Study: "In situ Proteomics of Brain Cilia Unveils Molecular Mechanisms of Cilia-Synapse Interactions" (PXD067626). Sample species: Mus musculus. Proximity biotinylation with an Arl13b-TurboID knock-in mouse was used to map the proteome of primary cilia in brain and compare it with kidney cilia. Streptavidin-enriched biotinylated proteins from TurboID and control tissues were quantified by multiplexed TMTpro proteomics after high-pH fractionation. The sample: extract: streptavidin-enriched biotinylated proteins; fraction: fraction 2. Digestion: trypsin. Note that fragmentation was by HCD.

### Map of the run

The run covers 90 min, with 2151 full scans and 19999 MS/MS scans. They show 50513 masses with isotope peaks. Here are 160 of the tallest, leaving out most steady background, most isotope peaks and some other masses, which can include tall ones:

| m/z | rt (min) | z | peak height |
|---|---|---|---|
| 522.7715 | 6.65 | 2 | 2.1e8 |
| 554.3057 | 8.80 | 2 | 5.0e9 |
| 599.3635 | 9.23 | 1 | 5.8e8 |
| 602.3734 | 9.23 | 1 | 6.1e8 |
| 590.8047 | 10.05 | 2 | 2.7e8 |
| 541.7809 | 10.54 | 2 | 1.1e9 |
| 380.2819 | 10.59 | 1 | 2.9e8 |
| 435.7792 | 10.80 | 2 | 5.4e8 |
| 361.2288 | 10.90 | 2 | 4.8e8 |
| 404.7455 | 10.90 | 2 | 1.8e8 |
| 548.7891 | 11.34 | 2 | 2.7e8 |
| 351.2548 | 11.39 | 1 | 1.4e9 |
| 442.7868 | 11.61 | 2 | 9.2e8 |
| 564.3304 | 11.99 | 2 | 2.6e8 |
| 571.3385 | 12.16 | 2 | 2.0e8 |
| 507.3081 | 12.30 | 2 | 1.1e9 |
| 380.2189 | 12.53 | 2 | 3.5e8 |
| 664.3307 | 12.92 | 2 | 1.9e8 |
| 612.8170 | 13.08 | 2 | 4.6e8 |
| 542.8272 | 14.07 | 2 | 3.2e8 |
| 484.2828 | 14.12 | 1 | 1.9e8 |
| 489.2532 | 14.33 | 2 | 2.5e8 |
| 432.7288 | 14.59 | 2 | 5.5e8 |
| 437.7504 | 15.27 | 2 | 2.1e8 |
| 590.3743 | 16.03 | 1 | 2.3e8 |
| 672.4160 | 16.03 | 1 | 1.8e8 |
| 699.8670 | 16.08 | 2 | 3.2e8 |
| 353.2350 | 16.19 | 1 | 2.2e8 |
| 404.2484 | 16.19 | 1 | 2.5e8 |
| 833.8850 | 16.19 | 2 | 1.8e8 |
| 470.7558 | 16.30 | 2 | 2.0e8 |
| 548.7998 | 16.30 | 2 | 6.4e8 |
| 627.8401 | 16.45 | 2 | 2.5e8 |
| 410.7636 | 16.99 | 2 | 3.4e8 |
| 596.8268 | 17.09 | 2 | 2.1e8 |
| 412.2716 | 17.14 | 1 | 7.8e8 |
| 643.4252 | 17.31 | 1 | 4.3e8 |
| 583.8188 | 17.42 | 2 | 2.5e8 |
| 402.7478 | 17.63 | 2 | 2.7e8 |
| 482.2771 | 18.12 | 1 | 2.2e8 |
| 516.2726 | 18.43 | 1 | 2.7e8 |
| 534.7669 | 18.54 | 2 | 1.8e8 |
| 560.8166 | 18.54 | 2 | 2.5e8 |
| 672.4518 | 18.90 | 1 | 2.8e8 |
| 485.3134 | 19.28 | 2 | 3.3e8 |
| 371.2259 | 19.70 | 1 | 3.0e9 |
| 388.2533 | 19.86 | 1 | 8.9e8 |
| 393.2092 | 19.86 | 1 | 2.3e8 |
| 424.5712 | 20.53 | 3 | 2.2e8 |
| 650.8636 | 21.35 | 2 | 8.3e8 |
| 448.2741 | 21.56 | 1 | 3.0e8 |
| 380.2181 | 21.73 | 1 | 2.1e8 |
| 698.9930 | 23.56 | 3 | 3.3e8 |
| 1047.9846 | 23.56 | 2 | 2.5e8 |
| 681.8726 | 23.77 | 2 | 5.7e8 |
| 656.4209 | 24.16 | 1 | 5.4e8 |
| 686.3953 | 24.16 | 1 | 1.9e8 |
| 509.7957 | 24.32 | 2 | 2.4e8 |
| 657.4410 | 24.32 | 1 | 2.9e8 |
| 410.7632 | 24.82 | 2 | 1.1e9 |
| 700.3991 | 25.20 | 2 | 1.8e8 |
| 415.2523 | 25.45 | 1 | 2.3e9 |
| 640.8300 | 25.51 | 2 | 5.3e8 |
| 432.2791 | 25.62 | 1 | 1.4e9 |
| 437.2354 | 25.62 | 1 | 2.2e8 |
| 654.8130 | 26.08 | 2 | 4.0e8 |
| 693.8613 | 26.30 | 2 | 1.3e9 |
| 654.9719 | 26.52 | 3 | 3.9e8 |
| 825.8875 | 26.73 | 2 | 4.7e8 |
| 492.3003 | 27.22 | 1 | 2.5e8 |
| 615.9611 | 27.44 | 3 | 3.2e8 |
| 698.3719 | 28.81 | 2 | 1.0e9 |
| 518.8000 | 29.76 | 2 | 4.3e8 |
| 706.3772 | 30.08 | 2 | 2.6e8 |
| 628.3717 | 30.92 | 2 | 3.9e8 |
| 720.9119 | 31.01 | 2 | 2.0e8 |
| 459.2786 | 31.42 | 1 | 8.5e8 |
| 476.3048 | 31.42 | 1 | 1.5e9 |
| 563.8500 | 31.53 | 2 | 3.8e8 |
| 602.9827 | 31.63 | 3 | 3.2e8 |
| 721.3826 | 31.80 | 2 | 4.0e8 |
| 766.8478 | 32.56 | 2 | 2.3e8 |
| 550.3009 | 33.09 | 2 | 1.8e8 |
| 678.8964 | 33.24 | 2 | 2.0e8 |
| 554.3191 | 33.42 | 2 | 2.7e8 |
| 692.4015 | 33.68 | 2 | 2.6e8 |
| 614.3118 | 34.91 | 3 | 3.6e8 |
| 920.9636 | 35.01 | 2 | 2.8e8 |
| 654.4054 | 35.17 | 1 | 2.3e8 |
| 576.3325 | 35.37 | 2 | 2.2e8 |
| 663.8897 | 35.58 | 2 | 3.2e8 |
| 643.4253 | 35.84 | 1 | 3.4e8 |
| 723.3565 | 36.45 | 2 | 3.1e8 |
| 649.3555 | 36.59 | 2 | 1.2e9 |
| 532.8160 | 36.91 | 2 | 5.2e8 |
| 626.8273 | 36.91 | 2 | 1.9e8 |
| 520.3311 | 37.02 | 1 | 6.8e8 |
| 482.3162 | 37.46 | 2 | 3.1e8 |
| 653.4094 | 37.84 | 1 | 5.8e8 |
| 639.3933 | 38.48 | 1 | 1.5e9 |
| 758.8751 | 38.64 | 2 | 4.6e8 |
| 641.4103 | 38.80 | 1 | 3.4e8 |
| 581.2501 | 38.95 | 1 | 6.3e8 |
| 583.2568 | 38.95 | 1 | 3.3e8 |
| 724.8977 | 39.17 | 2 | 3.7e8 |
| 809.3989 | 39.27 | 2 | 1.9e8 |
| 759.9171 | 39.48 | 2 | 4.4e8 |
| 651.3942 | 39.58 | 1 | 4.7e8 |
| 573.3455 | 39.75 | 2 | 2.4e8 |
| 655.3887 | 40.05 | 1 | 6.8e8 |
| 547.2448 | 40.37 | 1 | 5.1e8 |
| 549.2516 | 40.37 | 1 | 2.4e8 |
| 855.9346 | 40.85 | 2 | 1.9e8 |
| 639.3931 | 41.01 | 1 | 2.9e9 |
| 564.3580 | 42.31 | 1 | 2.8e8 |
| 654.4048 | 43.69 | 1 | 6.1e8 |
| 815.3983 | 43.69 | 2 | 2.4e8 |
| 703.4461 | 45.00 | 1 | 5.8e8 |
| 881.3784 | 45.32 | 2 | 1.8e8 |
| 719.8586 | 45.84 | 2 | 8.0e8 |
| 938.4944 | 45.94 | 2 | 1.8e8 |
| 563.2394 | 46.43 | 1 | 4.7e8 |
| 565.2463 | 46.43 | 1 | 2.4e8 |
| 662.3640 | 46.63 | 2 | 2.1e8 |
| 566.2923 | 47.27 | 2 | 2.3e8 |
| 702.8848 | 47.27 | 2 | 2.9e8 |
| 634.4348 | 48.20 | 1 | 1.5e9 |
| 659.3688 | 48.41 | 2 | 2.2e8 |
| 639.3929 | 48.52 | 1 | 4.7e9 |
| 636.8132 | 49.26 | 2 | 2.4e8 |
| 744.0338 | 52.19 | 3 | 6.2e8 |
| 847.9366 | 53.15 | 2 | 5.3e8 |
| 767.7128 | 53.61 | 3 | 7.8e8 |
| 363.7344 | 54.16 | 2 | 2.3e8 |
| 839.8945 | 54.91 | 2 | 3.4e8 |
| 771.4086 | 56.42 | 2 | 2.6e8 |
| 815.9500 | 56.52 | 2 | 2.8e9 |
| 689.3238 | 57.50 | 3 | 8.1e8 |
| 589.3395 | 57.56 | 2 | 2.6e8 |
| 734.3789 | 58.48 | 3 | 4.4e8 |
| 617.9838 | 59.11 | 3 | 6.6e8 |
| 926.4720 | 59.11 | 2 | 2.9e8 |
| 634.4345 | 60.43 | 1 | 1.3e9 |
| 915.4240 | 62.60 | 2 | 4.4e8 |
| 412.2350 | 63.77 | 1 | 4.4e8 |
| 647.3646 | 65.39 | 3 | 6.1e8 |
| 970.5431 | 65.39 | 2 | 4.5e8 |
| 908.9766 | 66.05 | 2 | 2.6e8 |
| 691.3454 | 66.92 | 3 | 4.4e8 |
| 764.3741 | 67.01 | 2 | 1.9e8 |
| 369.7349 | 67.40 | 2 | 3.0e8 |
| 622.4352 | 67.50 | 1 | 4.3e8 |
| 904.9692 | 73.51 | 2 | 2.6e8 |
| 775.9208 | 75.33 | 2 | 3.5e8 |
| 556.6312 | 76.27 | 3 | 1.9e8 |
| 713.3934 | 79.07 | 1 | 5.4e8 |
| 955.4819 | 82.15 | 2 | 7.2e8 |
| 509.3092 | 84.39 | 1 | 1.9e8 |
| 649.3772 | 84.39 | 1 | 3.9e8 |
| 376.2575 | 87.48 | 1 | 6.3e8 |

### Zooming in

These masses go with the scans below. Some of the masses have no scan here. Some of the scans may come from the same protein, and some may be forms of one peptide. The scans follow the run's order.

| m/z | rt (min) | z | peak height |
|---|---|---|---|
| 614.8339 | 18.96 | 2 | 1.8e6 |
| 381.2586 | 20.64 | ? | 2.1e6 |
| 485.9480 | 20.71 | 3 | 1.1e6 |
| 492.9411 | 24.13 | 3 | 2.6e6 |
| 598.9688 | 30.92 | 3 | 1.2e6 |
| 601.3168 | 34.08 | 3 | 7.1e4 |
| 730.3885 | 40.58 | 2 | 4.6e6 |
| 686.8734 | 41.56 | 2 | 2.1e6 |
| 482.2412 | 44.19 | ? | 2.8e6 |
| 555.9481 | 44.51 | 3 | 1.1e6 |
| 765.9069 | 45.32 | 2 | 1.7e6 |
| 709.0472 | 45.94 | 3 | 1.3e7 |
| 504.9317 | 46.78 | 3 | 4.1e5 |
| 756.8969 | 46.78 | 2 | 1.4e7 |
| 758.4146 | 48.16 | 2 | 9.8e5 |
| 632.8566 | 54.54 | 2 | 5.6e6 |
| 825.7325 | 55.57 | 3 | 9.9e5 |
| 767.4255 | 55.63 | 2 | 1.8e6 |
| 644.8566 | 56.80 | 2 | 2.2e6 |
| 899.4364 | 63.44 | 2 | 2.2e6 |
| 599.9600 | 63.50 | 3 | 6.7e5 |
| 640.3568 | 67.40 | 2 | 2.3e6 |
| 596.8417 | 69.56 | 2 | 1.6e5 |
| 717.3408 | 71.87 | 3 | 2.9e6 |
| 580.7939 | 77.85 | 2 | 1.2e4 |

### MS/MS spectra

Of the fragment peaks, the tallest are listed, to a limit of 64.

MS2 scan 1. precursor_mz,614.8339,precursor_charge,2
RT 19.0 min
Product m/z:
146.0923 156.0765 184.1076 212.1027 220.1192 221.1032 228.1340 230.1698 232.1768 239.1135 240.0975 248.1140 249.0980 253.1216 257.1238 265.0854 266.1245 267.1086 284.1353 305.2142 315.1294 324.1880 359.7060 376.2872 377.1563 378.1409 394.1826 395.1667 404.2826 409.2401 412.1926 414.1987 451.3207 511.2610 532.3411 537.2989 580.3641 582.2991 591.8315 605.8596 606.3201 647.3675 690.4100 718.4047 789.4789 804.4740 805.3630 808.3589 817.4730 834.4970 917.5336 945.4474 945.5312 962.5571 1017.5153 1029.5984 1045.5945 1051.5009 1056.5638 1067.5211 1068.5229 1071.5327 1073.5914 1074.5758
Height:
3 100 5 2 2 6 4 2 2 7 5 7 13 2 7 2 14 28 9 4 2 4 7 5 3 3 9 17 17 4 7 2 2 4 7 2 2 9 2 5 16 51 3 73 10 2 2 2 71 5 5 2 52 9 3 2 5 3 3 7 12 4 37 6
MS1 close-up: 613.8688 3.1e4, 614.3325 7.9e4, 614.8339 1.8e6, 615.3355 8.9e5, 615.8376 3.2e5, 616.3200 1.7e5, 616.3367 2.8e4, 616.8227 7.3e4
Peak annotations:
y1	156.0765
y2	284.1353
y3	412.1926
y4	511.2610
y5	582.2991
b1	404.2826
b2	532.3411
b3	647.3675
b4	718.4047
b5	817.4730
b6	945.5312
b7	1073.5914
y2-H2O	266.1245
y2-NH3	267.1086
y3-H2O	394.1826
y3-NH3	395.1667
y7-NH3	808.3589
b7-NH3	1056.5638
a1	376.2872
a4	690.4100
a5	789.4789
a6	917.5336
a7	1045.5945
parent-NH3++	606.3201
VQ internal	228.1340
QQ internal	257.1238
QDA internal	315.1294
QDAV internal	414.1987
cleaved tag	305.2142
Peptide candidates:
#1 (tmtpro)-VQDAVQQH [near certain, 99%]

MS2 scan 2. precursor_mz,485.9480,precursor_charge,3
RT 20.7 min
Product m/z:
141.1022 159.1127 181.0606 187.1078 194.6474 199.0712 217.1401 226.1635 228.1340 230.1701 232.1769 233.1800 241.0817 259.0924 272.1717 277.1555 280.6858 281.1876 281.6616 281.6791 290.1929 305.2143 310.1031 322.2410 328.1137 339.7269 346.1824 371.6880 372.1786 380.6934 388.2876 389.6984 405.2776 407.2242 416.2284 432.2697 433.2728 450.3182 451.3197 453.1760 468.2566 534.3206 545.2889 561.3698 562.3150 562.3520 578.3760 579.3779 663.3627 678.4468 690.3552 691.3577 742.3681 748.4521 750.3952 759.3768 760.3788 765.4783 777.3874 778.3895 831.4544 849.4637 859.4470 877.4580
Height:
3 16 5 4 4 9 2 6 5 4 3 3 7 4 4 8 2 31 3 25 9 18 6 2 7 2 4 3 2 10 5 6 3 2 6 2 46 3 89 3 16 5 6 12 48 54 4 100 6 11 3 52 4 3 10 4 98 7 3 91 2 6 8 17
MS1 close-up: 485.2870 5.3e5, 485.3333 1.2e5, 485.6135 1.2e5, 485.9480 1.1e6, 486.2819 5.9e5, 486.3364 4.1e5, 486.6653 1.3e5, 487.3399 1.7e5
Peak annotations:
y1	451.3197
y1++	226.1635
y2	579.3779
y2++	290.1929
y3	678.4468
y3++	339.7269
y4	765.4783
b1	433.2728
b2	562.3150
b3	691.3577
b4	778.3895
b5	877.4580
y2-H2O	561.3698
y2-NH3	562.3520
y2-NH3++	281.6791
y4-NH3	748.4521
b2-NH3	545.2889
b4-H2O	760.3788
b5-H2O	859.4470
a1	405.2776
a2	534.3206
a3	663.3627
a4	750.3952
a5	849.4637
SV-CO internal	159.1127
SV internal	187.1078
VQ internal	228.1340
EE-H2O internal	241.0817
EE internal	259.0924
cleaved tag	305.2143
Peptide candidates:
#1 (tmtpro)-QEESVQK(tmtpro) [near certain, 99%]

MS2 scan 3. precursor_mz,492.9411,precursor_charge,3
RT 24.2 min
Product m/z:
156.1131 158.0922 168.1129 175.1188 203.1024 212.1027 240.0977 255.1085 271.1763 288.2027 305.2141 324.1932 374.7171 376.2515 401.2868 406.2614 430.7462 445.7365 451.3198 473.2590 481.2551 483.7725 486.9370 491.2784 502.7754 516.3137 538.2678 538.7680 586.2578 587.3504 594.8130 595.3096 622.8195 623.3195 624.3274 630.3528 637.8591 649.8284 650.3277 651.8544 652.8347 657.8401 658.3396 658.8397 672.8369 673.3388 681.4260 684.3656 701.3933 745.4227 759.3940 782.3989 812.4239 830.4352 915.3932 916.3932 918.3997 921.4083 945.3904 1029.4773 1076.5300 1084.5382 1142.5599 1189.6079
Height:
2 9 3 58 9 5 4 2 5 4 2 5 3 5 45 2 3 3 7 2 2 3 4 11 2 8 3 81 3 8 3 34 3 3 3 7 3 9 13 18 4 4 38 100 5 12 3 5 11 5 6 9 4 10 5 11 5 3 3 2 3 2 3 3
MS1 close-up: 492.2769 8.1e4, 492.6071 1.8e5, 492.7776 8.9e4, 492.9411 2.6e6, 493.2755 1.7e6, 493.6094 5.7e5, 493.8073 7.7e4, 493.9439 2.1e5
Peak annotations:
y1	175.1188
y2	288.2027
y3	401.2868
y4	516.3137
y5	587.3504
y6	701.3933
y7	830.4352
b1	376.2515
b2	491.2784
b3++	324.1932
b5++	445.7365
b6++	481.2551
b7	1076.5300
b7++	538.7680
b8	1189.6079
b8++	595.3096
b9++	651.8544
y1-NH3	158.0922
y2-NH3	271.1763
y6-NH3	684.3656
y7-H2O	812.4239
y9-NH3	1084.5382
b3-NH3	630.3528
b4-NH3	759.3940
parent-H2O+++	486.9370
cleaved tag	305.2141
Peptide candidates:
#1 (tmtpro)-ADRENADIIR [near certain, 99%]

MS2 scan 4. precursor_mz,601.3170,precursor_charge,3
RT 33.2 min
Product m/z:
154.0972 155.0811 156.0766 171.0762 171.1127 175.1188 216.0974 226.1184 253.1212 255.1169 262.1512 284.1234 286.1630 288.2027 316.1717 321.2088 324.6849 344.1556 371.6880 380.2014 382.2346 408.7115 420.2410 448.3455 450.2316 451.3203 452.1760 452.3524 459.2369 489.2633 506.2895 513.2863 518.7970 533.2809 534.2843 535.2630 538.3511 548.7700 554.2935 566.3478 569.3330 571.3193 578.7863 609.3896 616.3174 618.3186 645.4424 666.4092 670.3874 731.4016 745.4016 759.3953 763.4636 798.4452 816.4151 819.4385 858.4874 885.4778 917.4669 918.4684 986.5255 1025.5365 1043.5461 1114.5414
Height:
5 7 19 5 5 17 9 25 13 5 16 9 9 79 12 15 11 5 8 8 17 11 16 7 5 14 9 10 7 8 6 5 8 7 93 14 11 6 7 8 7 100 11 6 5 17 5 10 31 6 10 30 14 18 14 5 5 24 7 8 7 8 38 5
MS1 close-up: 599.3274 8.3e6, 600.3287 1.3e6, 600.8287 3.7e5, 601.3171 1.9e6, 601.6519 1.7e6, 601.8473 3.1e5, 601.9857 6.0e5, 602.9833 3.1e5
Peak annotations:
y1	175.1188
y2	288.2027
y5	571.3193
y5++	286.1630
y6	670.3874
y7	798.4452
y8	885.4778
y9	986.5255
y10	1043.5461
b1	420.2410
b2	534.2843
b4	759.3953
b5	816.4151
b6	917.4669
y5-NH3	554.2935
y10-H2O	1025.5365
b8-H2O	1114.5414
a2	506.2895
a4	731.4016
SQ internal	216.0974
PQ internal	226.1184
PAD internal	284.1234
b6 13C	918.4684
Peptide candidates:
#1 (tmtpro)-DNPQGTSQVPADLR [near certain, 99%]

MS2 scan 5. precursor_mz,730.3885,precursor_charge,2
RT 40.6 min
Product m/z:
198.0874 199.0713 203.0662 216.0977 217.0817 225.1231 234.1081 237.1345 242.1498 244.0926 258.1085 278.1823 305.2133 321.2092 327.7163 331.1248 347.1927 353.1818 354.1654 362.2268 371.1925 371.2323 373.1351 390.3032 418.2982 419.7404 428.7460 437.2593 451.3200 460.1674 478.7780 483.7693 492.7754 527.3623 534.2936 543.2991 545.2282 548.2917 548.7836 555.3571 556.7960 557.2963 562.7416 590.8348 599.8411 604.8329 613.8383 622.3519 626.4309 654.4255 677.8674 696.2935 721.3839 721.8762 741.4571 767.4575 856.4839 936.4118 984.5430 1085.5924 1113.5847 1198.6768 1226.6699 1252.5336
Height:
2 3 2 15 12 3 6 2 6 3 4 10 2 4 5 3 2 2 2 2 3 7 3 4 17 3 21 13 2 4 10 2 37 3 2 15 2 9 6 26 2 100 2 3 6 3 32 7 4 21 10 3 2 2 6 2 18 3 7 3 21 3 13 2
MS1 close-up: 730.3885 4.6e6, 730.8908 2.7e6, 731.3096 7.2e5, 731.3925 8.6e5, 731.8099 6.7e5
Peak annotations:
y2	234.1081
y3	347.1927
b1	418.2982
b2	555.3571
b3	654.4255
b4	741.4571
b5	856.4839
b5++	428.7460
b6	984.5430
b6++	492.7754
b7	1113.5847
b7++	557.2963
b8	1226.6699
b8++	613.8383
b9++	677.8674
y2-H2O	216.0977
y2-NH3	217.0817
b5-H2O++	419.7404
b6-H2O++	483.7693
b7-H2O++	548.2917
b7-NH3++	548.7836
b8-H2O++	604.8329
a1	390.3032
a2	527.3623
a3	626.4309
a7	1085.5924
a8	1198.6768
parent-H2O++	721.3839
parent-NH3++	721.8762
SD internal	203.0662
HV internal	237.1345
LQ internal	242.1498
DQ internal	244.0926
QE internal	258.1085
SDQ internal	331.1248
QEL-H2O internal	353.1818
QEL internal	371.1925
DQE internal	373.1351
SDQE internal	460.1674
cleaved tag	305.2133
Peptide candidates:
#1 (tmtpro)-IHVSDQELQS [near certain, 99%]

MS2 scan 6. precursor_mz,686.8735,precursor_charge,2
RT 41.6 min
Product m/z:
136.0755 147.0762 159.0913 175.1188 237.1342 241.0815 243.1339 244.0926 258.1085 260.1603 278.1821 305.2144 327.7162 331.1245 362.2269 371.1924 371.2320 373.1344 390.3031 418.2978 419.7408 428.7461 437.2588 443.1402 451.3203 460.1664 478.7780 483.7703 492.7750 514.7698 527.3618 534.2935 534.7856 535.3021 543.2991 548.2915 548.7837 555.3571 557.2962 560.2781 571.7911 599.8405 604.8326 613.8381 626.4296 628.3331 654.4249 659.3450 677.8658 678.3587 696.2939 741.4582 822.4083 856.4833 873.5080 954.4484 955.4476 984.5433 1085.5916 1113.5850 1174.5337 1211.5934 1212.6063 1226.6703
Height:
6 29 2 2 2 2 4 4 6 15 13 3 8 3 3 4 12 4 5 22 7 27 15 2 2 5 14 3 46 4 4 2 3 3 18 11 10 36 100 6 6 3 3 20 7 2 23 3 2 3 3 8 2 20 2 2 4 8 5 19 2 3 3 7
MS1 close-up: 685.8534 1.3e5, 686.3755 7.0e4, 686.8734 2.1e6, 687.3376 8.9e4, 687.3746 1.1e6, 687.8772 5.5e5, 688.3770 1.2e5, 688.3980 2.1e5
Compared with scan 5, this peptide measures about 87.03 Da lighter. Shared peaks include scan 5's b5, b5++, b6, b6++, b7, b7++, b8 and b8++. Moved by the same mass: that scan's y2 to 147.0762 (y1 here), y3 to 260.1603 (y2 here).
Peak annotations:
y1	147.0762
y2	260.1603
y8	955.4476
b1	418.2978
b2	555.3571
b3	654.4249
b4	741.4582
b4++	371.2320
b5	856.4833
b5++	428.7461
b6	984.5433
b6++	492.7750
b7	1113.5850
b7++	557.2962
b8	1226.6703
b8++	613.8381
y2-NH3	243.1339
y3-H2O	371.1924
b4-H2O++	362.2269
b5-H2O++	419.7408
b6-H2O++	483.7703
b7-H2O++	548.2915
b7-NH3++	548.7837
b8-H2O++	604.8326
a1	390.3031
a2	527.3618
a3	626.4296
a7	1085.5916
parent-H2O++	677.8658
parent-NH3++	678.3587
HV internal	237.1342
DQ internal	244.0926
QE internal	258.1085
SDQ internal	331.1245
DQE internal	373.1344
SDQE internal	460.1664
cleaved tag	305.2144
Peptide candidates:
#1 (tmtpro)-IHVSDQELQ [near certain, 99%]

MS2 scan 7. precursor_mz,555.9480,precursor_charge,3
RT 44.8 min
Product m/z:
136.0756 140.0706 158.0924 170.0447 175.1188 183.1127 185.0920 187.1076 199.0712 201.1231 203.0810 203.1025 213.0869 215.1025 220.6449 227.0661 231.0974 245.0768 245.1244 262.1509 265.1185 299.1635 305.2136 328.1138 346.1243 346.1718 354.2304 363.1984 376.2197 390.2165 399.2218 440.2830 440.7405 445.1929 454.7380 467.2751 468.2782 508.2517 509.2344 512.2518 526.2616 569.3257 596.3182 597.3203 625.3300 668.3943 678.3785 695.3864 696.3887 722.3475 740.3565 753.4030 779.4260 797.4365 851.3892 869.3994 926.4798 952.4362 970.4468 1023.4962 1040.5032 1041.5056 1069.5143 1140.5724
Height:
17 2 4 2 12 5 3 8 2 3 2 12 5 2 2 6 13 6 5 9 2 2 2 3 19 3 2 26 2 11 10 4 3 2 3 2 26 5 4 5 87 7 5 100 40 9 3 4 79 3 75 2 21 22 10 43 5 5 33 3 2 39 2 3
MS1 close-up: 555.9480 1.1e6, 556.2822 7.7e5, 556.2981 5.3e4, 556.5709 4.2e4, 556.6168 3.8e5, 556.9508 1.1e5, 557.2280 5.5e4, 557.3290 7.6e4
Peak annotations:
y1	175.1188
y2	262.1509
y3	363.1984
y4	526.2616
y5	625.3300
y6	740.3565
y7	869.3994
y8	970.4468
y9	1069.5143
b1	468.2782
b2	597.3203
b3	696.3887
b4	797.4365
b5	926.4798
b6	1041.5056
b7	1140.5724
y1-NH3	158.0924
y2-NH3	245.1244
y3-NH3	346.1718
y4-H2O	508.2517
y4-NH3	509.2344
y6-H2O	722.3475
y7-H2O	851.3892
y8-H2O	952.4362
b3-H2O	678.3785
b4-H2O	779.4260
b6-H2O	1023.4962
a1	440.2830
a2	569.3257
a3	668.3943
VT-H2O internal	183.1127
DV-CO internal	187.1076
VT internal	201.1231
TE-CO internal	203.1025
TE-H2O internal	213.0869
DV internal	215.1025
ED-H2O internal	227.0661
TE internal	231.0974
ED internal	245.0768
YT internal	265.1185
TED-H2O internal	328.1138
TED internal	346.1243
VTED internal	445.1929
immonium Y	136.0756
cleaved tag	305.2136
Peptide candidates:
#1 (tmtpro)-YEVTEDVYTSR [near certain, 99%]

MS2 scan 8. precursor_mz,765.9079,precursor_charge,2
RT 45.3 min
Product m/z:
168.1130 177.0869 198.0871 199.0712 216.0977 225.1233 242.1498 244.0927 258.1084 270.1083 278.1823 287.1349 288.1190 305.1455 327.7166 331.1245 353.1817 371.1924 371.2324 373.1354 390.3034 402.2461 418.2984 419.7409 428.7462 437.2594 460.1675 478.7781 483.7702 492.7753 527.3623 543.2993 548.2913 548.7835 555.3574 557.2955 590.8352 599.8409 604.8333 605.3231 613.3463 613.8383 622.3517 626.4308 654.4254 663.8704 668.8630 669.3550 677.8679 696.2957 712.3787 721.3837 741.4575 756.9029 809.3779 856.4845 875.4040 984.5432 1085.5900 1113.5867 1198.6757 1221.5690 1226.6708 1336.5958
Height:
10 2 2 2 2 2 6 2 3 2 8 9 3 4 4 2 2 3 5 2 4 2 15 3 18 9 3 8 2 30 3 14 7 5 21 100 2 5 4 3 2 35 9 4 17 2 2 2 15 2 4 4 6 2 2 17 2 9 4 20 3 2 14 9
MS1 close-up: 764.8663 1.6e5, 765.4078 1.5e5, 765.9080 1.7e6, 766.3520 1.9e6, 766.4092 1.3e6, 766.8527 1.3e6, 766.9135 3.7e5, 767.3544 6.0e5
Relative to scan 5, the neutral mass is about 71.04 Da heavier. The peaks in common include scan 5's b5++, b6, b6++, b7, b7++, b8, b8++ and b9++. Shifted by that mass: that scan's y2 to 305.1455 (y3 here).
Peak annotations:
y2	177.0869
y3	305.1455
b1	418.2984
b2	555.3574
b3	654.4254
b4	741.4575
b5	856.4845
b5++	428.7462
b6	984.5432
b6++	492.7753
b7	1113.5867
b7++	557.2955
b8	1226.6708
b8++	613.8383
b9++	677.8679
b10++	721.3837
y3-H2O	287.1349
y3-NH3	288.1190
b5-H2O++	419.7409
b6-H2O++	483.7702
b7-H2O++	548.2913
b7-NH3++	548.7835
b8-H2O++	604.8333
b8-NH3++	605.3231
b9-H2O++	668.8630
b9-NH3++	669.3550
b10-H2O++	712.3787
a1	390.3034
a2	527.3623
a3	626.4308
a7	1085.5900
a8	1198.6757
parent-H2O++	756.9029
QS-H2O internal	198.0871
QS internal	216.0977
LQ internal	242.1498
DQ internal	244.0927
QE internal	258.1084
SDQ internal	331.1245
QEL-H2O internal	353.1817
QEL internal	371.1924
DQE internal	373.1354
SDQE internal	460.1675
Peptide candidates:
#1 (tmtpro)-IHVSDQELQSA [near certain, 99%]

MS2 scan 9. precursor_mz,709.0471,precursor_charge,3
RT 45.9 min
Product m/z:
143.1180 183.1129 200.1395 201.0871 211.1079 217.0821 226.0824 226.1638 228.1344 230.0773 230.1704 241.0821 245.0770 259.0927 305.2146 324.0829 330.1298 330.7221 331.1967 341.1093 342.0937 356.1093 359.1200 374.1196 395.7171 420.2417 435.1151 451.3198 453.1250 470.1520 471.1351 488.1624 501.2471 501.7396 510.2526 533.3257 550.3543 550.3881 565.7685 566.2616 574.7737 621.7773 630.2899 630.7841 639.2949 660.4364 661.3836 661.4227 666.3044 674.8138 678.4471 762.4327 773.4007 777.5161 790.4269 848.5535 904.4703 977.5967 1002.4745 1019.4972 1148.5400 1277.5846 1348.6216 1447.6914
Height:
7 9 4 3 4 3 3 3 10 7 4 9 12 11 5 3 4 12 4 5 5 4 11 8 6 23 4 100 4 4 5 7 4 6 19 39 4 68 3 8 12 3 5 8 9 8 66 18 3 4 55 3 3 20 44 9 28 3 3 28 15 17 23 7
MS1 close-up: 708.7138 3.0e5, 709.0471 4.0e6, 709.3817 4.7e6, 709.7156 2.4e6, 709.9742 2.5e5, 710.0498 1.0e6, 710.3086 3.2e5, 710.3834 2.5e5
Peak annotations:
y1	451.3198
y1++	226.1638
y2	550.3881
y3	678.4471
y4	777.5161
y5	848.5535
y6	977.5967
b1	420.2417
b2	533.3257
b3	661.3836
b4	790.4269
b5	904.4703
b6	1019.4972
b7	1148.5400
b8	1277.5846
b9	1348.6216
b10	1447.6914
y3-H2O	660.4364
y3-NH3	661.4227
b4-NH3	773.4007
b6-NH3	1002.4745
a4	762.4327
VQ-CO internal	200.1395
EA internal	201.0871
DE-CO internal	217.0821
VQ internal	228.1344
ND internal	230.0773
EE-H2O internal	241.0821
DE internal	245.0770
EE internal	259.0927
EEA internal	330.1298
END-H2O internal	341.1093
DEE-H2O internal	356.1093
END internal	359.1200
DEE internal	374.1196
ENDE internal	488.1624
cleaved tag	305.2146
Peptide candidates:
#1 (tmtpro)-DIQENDEEAVQVK(tmtpro) [near certain, 99%]

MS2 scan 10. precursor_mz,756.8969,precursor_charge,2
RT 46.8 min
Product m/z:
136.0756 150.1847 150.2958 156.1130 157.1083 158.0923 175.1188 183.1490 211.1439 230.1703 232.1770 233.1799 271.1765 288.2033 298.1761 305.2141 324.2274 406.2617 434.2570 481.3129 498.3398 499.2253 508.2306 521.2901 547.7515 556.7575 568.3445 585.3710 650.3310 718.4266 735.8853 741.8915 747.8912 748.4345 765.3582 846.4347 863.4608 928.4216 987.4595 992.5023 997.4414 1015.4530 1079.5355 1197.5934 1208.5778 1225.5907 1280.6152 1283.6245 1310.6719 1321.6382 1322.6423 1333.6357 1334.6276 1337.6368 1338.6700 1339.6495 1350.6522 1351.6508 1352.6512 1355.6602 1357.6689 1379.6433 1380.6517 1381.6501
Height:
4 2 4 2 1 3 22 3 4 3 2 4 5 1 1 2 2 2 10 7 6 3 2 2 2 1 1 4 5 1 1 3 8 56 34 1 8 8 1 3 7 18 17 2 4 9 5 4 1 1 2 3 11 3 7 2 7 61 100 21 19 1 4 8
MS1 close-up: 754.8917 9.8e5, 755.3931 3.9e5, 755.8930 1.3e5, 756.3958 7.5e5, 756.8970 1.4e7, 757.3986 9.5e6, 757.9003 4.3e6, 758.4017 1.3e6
Peak annotations:
y1	175.1188
y2	288.2033
y4	498.3398
y5	585.3710
y6	748.4345
y7	863.4608
y8	992.5023
y9	1079.5355
b1	434.2570
b2	521.2901
b3	650.3310
b4	765.3582
b5	928.4216
b6	1015.4530
b8	1225.5907
b9	1338.6700
y1-H2O	157.1083
y1-NH3	158.0923
y2-NH3	271.1765
y4-NH3	481.3129
y5-NH3	568.3445
y7-NH3	846.4347
b6-H2O	997.4414
a1	406.2617
a6	987.4595
a8	1197.5934
a9	1310.6719
parent-H2O++	747.8912
PL-CO internal	183.1490
PL internal	211.1439
SPL internal	298.1761
PLI internal	324.2274
immonium Y	136.0756
cleaved tag	305.2141
Peptide candidates:
#1 (tmtpro)-ESEDYSPLIR [near certain, 99%]

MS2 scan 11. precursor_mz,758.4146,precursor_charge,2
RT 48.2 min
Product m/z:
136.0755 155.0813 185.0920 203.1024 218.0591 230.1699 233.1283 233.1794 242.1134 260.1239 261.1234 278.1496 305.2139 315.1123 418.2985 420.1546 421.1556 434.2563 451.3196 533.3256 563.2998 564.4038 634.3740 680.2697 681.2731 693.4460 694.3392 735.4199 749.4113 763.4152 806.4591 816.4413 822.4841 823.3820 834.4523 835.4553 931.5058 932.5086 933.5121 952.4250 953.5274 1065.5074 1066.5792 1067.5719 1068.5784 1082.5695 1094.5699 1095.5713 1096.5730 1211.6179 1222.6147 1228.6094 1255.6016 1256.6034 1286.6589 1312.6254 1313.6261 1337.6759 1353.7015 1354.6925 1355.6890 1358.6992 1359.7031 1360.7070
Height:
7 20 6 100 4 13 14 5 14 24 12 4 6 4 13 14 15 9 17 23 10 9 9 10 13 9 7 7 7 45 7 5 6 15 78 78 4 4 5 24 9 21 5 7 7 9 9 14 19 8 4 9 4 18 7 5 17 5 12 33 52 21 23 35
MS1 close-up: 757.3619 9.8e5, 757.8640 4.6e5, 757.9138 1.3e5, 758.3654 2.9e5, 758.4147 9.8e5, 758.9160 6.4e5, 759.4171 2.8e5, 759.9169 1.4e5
Peak annotations:
y1	451.3196
y2	564.4038
y3	693.4460
y4	822.4841
y5	953.5274
y6	1082.5695
b1	434.2563
b2	563.2998
b3	694.3392
b4	823.3820
b5	952.4250
b6	1065.5074
parent-H2O++	749.4113
cleaved tag	305.2139
Peptide candidates:
#1 (tmtpro)-EEMEELK(tmtpro) [very likely, 90%]

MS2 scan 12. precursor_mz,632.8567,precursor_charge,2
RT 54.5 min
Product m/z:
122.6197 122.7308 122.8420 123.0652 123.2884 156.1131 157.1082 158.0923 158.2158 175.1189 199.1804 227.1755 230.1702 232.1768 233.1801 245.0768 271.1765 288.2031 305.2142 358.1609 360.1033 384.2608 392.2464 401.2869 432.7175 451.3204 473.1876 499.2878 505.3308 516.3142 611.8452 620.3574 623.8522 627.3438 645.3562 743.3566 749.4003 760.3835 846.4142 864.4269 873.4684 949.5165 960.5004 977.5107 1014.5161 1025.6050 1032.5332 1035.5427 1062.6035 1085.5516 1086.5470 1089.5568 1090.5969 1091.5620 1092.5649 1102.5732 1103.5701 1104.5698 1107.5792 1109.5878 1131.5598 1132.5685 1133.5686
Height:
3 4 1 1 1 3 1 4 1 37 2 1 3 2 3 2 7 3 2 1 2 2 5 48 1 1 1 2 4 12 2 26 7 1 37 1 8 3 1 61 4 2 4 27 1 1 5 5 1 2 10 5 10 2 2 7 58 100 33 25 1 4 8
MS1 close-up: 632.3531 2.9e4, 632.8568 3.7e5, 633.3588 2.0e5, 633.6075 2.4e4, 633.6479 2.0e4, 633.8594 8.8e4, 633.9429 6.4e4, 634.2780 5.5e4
Peak annotations:
y1	175.1189
y2	288.2031
y3	401.2869
y4	516.3142
y5	645.3562
y6	760.3835
y7	873.4684
b1	392.2464
b2	505.3308
b3	620.3574
b4	749.4003
b5	864.4269
b6	977.5107
b7	1090.5969
y1-H2O	157.1082
y1-NH3	158.0923
y2-NH3	271.1765
y3-NH3	384.2608
y4-NH3	499.2878
y5-H2O	627.3438
y6-NH3	743.3566
b5-H2O	846.4142
a6	949.5165
a7	1062.6035
parent-H2O++	623.8522
LI-CO internal	199.1804
LI internal	227.1755
DE internal	245.0768
LDE internal	358.1609
DED internal	360.1033
LDED internal	473.1876
cleaved tag	305.2142
Peptide candidates:
#1 (tmtpro)-SLDEDLIR [near certain, 99%]

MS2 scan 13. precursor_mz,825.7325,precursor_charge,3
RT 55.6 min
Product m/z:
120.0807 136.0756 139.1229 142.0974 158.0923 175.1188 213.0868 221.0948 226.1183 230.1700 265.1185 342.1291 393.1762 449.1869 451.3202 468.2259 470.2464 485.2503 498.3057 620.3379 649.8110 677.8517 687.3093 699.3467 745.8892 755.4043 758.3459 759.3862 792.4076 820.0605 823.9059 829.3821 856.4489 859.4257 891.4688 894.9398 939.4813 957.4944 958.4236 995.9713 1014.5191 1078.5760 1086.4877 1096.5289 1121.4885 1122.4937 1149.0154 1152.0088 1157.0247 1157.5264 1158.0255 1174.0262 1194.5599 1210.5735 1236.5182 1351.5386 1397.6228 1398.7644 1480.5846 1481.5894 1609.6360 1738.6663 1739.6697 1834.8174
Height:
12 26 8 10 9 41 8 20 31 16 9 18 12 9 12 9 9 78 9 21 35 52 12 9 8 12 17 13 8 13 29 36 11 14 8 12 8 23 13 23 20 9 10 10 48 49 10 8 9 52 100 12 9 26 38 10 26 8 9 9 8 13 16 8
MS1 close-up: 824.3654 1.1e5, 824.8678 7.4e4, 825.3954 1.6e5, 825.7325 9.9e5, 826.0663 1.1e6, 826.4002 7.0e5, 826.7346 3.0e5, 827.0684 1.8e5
Peak annotations:
y1	175.1188
y3	485.2503
y5	687.3093
y6	758.3459
y7	829.3821
y8	958.4236
y9	1121.4885
y10	1236.5182
y11	1351.5386
y12	1480.5846
y13	1609.6360
y14	1738.6663
b3++	498.3057
b5++	620.3379
b6++	677.8517
b7++	759.3862
b8++	823.9059
b9++	859.4257
b10++	894.9398
b12++	995.9713
y1-NH3	158.0923
y3-NH3	468.2259
parent-NH3+++	820.0605
immonium F	120.0807
immonium Y	136.0756
y9 13C	1122.4937
y12 13C	1481.5894
y14 13C	1739.6697
Peptide candidates:
#1 (tmtpro)-K(tmtpro)EEEDDYEAASDFYR [near certain, 99%]

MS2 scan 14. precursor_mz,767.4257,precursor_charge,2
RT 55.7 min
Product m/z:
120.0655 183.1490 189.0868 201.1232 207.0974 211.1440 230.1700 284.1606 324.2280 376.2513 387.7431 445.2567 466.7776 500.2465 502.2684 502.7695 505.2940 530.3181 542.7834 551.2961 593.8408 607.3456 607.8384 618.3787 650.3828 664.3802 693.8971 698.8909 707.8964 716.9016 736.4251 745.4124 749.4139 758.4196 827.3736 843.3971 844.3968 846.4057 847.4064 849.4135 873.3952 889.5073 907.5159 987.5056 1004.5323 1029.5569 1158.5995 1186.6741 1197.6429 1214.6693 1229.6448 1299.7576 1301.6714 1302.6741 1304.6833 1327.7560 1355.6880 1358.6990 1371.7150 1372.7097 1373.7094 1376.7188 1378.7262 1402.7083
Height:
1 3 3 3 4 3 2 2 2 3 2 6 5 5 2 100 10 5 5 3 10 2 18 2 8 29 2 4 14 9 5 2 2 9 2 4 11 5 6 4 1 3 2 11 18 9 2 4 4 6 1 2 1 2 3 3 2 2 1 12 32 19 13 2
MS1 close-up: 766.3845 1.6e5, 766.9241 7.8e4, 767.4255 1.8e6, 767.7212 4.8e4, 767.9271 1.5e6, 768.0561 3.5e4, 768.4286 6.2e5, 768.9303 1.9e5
Peak annotations:
y1	120.0655
y2	207.0974
y5	530.3181
y9	1029.5569
y10	1158.5995
b1	376.2513
b2	505.2940
b3	618.3787
b5	889.5073
b5++	445.2567
b6	1004.5323
b6++	502.7695
b7++	551.2961
b8	1214.6693
b8++	607.8384
b9	1327.7560
b9++	664.3802
b10++	707.8964
y2-H2O	189.0868
b6-NH3	987.5056
b7-NH3++	542.7834
b8-NH3	1197.6429
b10-H2O++	698.8909
a8	1186.6741
a9	1299.7576
parent-H2O++	758.4196
PI-CO internal	183.1490
IS internal	201.1232
PI internal	211.1440
PII internal	324.2280
LRDD internal	500.2465
Peptide candidates:
#1 (tmtpro)-AELRDDPIIST [near certain, 99%]

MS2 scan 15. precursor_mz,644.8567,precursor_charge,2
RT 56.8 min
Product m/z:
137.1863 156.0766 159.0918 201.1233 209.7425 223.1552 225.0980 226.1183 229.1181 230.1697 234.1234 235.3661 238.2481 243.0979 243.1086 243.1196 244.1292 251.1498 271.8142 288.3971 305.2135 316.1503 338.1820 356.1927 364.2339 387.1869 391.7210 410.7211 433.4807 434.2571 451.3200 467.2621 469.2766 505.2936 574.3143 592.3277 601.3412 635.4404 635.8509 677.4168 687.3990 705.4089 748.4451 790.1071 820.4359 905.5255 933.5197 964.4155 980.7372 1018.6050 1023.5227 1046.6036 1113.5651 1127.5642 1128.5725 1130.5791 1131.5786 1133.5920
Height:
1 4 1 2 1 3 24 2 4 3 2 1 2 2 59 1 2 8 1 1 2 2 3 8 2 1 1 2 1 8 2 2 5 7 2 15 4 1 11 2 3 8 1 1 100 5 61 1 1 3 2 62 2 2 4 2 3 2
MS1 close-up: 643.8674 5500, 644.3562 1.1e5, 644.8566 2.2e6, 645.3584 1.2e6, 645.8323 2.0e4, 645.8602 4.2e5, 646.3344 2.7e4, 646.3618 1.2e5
Peak annotations:
y2	243.1086
y3	356.1927
y4	469.2766
b1	434.2571
b2	505.2936
b3	592.3277
b4	705.4089
b5	820.4359
b6	933.5197
b7	1046.6036
y2-H2O	225.0980
y3-H2O	338.1820
b3-H2O	574.3143
b4-H2O	687.3990
a4	677.4168
a6	905.5255
a7	1018.6050
parent-H2O++	635.8509
SI internal	201.1233
LH-CO internal	223.1552
ID internal	229.1181
LH internal	251.1498
SID internal	316.1503
ILH internal	364.2339
ASID internal	387.1869
cleaved tag	305.2135
Peptide candidates:
#1 (tmtpro)-EASIDILHS [near certain, 99%]

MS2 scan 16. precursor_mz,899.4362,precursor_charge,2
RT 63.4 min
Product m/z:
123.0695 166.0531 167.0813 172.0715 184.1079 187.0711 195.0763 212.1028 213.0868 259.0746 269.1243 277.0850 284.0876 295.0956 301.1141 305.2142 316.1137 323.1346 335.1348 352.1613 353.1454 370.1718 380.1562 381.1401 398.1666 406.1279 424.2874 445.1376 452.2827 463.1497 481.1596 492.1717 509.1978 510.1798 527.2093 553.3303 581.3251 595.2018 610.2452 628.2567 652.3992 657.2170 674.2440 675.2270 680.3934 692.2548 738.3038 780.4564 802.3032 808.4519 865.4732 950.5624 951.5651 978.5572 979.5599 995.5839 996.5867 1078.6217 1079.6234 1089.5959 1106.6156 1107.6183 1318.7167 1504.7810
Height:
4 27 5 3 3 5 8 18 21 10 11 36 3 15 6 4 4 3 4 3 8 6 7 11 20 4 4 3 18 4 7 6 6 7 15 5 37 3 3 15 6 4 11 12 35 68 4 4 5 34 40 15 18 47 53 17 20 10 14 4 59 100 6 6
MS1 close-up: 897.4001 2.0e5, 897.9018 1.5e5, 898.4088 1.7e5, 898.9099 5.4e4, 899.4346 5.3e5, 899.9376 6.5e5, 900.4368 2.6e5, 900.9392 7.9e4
Peak annotations:
y1	166.0531
y2	295.0956
y4	481.1596
y5	595.2018
y6	692.2548
b1	452.2827
b2	581.3251
b3	680.3934
b4	808.4519
b5	865.4732
b6	978.5572
b7	1106.6156
y2-H2O	277.0850
y3-H2O	406.1279
y4-H2O	463.1497
y6-CH4SO	628.2567
y6-H2O	674.2440
y6-NH3	675.2270
y7-H2O	802.3032
b7-NH3	1089.5959
a1	424.2874
a2	553.3303
a3	652.3992
a4	780.4564
a6	950.5624
a7	1078.6217
NG internal	172.0715
PN-CO internal	184.1079
GE internal	187.0711
PN internal	212.1028
PNG internal	269.1243
NGE internal	301.1141
GEE internal	316.1137
PNGE internal	398.1666
PNGEE internal	527.2093
cleaved tag	305.2142
a6 13C	951.5651
b6 13C	979.5599
Peptide candidates:
#1 (tmtpro)-FEVQGLQPNGEEM(ox) [near certain, 99%]

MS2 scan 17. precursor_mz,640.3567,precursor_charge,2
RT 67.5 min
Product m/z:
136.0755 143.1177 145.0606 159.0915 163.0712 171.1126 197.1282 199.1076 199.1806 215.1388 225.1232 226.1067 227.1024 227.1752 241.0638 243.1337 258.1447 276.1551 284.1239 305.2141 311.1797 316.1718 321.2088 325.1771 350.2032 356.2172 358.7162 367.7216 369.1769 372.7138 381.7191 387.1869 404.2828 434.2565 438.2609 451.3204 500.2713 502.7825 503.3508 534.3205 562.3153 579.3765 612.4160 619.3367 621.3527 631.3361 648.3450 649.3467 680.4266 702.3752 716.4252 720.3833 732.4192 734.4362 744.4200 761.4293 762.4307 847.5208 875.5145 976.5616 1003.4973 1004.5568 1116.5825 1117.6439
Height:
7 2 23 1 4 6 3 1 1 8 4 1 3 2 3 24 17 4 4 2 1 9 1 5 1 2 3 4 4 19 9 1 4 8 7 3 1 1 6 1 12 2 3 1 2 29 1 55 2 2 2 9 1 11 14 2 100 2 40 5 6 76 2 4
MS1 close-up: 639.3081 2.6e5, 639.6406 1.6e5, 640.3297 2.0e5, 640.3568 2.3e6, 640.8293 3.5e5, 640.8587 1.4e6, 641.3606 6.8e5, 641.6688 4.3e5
Peak annotations:
y2	163.0712
y3	276.1551
b1	434.2565
b2	562.3153
b3	649.3467
b4	762.4307
b5	875.5145
b6	1004.5568
b7	1117.6439
y2-H2O	145.0606
y3-H2O	258.1447
y4-H2O	387.1869
y5-H2O	500.2713
b3-H2O	631.3361
b4-H2O	744.4200
a2	534.3205
a3	621.3527
a4	734.4362
a5	847.5208
a6	976.5616
LG-CO internal	143.1177
LG internal	171.1126
IL-CO internal	199.1806
LE-CO internal	215.1388
LE-H2O internal	225.1232
IL internal	227.1752
LE internal	243.1337
ILE internal	356.2172
cleaved tag	305.2141
Peptide candidates:
#1 (tmtpro)-EQSILELGS [near certain, 99%]

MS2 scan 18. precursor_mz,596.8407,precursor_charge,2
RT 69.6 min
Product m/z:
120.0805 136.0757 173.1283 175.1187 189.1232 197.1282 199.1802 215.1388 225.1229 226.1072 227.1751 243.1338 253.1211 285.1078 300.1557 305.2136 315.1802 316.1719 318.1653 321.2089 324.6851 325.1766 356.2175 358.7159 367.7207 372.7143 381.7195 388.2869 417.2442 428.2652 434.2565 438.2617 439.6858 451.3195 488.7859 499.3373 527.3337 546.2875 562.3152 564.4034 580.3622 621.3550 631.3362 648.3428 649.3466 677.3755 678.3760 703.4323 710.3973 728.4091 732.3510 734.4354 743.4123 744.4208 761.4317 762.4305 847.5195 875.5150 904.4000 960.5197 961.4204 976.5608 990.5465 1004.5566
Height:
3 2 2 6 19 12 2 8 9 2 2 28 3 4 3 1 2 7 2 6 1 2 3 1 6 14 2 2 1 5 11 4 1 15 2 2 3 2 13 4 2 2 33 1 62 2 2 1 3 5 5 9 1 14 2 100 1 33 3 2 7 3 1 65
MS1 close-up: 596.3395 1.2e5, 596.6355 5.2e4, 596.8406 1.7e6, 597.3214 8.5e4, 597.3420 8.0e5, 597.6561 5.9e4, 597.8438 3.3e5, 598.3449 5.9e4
Relative to scan 17, this peptide measures about 87.03 Da lighter. Shared peaks include that scan's b1, b2, b3, b4, b5 and b6. Moved by the same mass: scan 17's y3 to 189.1232 (y2 here).
Peak annotations:
y2	189.1232
y3	318.1653
b1	434.2565
b2	562.3152
b3	649.3466
b4	762.4305
b5	875.5150
b6	1004.5566
y3-H2O	300.1557
b3-H2O	631.3362
b4-H2O	744.4208
a3	621.3550
a4	734.4354
a5	847.5195
a6	976.5608
IL-CO internal	199.1802
LE-CO internal	215.1388
LE-H2O internal	225.1229
IL internal	227.1751
LE internal	243.1338
ILE internal	356.2175
cleaved tag	305.2136
Peptide candidates:
#1 (tmtpro)-EQSILELG [near certain, 99%]

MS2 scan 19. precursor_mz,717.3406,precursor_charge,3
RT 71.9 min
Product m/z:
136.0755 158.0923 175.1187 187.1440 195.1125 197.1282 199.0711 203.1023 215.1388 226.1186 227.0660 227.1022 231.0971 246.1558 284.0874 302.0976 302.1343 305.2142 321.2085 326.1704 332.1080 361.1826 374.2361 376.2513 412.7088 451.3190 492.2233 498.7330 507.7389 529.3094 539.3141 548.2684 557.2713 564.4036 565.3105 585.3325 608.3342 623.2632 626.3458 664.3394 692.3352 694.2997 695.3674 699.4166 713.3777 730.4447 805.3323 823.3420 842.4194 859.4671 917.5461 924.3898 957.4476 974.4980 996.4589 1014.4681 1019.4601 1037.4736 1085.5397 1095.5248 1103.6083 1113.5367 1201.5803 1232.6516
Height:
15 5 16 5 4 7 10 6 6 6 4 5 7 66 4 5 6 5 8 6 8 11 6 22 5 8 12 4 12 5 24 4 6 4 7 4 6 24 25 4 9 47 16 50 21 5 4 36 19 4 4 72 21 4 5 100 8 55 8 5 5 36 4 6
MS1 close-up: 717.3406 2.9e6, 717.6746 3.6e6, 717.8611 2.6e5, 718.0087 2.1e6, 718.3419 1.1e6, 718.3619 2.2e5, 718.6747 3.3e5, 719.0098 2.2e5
Peak annotations:
y1	175.1187
y2	246.1558
y3	361.1826
y4	492.2233
y5	623.2632
y6	694.2997
y7	823.3420
y8	924.3898
y9	1037.4736
b1	376.2513
b2	539.3141
b3	626.3458
b4	713.3777
b5	842.4194
b6	957.4476
b7	1014.4681
b8	1113.5367
y1-NH3	158.0923
y7-H2O	805.3323
y9-H2O	1019.4601
b3-H2O	608.3342
b4-H2O	695.3674
b7-H2O	996.4589
b8-H2O	1095.5248
a8	1085.5397
LT-CO internal	187.1440
LT-H2O internal	197.1282
TE-CO internal	203.1023
LT internal	215.1388
TE internal	231.0971
EDG-H2O internal	284.0874
EDG internal	302.0976
TEA internal	302.1343
SED internal	332.1080
immonium Y	136.0755
cleaved tag	305.2142
Peptide candidates:
#1 (tmtpro)-AYSSEDGVLTEAMMDAR [near certain, 99%]

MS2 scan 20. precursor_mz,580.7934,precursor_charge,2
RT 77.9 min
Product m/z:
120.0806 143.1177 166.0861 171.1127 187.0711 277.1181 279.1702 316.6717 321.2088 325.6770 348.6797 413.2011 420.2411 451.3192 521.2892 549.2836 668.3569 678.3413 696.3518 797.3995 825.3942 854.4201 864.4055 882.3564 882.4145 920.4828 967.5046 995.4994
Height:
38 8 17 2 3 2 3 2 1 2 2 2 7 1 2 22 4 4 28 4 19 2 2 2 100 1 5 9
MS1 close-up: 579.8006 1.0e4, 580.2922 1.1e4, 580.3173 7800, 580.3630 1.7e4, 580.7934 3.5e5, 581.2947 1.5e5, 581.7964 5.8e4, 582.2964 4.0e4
Peak annotations:
y1	166.0861
y2	279.1702
b1	420.2411
b2	549.2836
b3	696.3518
b4	825.3942
b5	882.4145
b6	995.4994
b3-H2O	678.3413
b5-H2O	864.4055
a2	521.2892
a3	668.3569
a4	797.3995
a5	854.4201
a6	967.5046
GL-CO internal	143.1177
GL internal	171.1127
EG internal	187.0711
EF internal	277.1181
immonium F	120.0806
Peptide candidates:
#1 (tmtpro)-DEFEGLF [near certain, 99%]

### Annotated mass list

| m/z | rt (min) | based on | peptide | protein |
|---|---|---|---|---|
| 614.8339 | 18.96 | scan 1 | (tmtpro)-VQDAVQQH | Atad3a |
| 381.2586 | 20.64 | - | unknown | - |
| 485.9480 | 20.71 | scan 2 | (tmtpro)-QEESVQK(tmtpro) | Atad3a |
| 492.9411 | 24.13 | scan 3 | (tmtpro)-ADRENADIIR | Atad3a |
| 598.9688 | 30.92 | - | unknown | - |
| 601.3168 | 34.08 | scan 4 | (tmtpro)-DNPQGTSQVPADLR | Gucy1a2 |
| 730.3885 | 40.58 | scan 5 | (tmtpro)-IHVSDQELQS | Uba1 |
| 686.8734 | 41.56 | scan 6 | (tmtpro)-IHVSDQELQ | Uba1 |
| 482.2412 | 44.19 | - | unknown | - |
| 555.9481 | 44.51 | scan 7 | (tmtpro)-YEVTEDVYTSR | Appl1 |
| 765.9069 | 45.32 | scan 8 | (tmtpro)-IHVSDQELQSA | Uba1 |
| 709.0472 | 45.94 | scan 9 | (tmtpro)-DIQENDEEAVQVK(tmtpro) | Psmd11 |
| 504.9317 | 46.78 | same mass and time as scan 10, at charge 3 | (tmtpro)-ESEDYSPLIR | Ube3a |
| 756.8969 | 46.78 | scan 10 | (tmtpro)-ESEDYSPLIR | Ube3a |
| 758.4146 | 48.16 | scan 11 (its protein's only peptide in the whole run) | (tmtpro)-EEMEELK(tmtpro) | Ophn1 (rests on one peptide) |
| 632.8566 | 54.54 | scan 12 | (tmtpro)-SLDEDLIR | Uba1 |
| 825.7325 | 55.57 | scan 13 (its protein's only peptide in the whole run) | (tmtpro)-K(tmtpro)EEEDDYEAASDFYR | Rps6kc1 (rests on one peptide) |
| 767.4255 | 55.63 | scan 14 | (tmtpro)-AELRDDPIIST | Psmd11 |
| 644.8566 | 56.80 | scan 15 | (tmtpro)-EASIDILHS | Psmd11 |
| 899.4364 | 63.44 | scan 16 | (tmtpro)-FEVQGLQPNGEEM(ox) | Uba1 |
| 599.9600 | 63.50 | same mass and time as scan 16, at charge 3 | (tmtpro)-FEVQGLQPNGEEM(ox) | Uba1 |
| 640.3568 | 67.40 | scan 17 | (tmtpro)-EQSILELGS | Psmd11 |
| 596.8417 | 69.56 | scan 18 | (tmtpro)-EQSILELG | Psmd11 |
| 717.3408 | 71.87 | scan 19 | (tmtpro)-AYSSEDGVLTEAMMDAR | Atad3a |
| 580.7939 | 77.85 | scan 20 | (tmtpro)-DEFEGLF | Uba1 (or a close relative) |

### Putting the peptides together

- Scans 1, 2, 3 and 19: 4 peptides of ATPase family AAA domain-containing protein 3A (Atad3a, Q925I1). These scans cover residues 158-164, 198-207 and 540-564 of its 591 residues.
- Scans 5, 6, 8, 12, 16 and 20: 6 peptides of Ubiquitin-like modifier-activating enzyme 1 (Uba1, Q02053). These scans cover residues 377-384, 650-656, 807-817 and 958-970 of its 1058 residues. 1 of the peptides could also come from a close relative.
- Scans 9, 14, 15, 17 and 18: 5 peptides of 26S proteasome non-ATPase regulatory subunit 11 (Psmd11, Q8BG32). These scans cover residues 21-29, 34-55 and 311-321 of its 422 residues.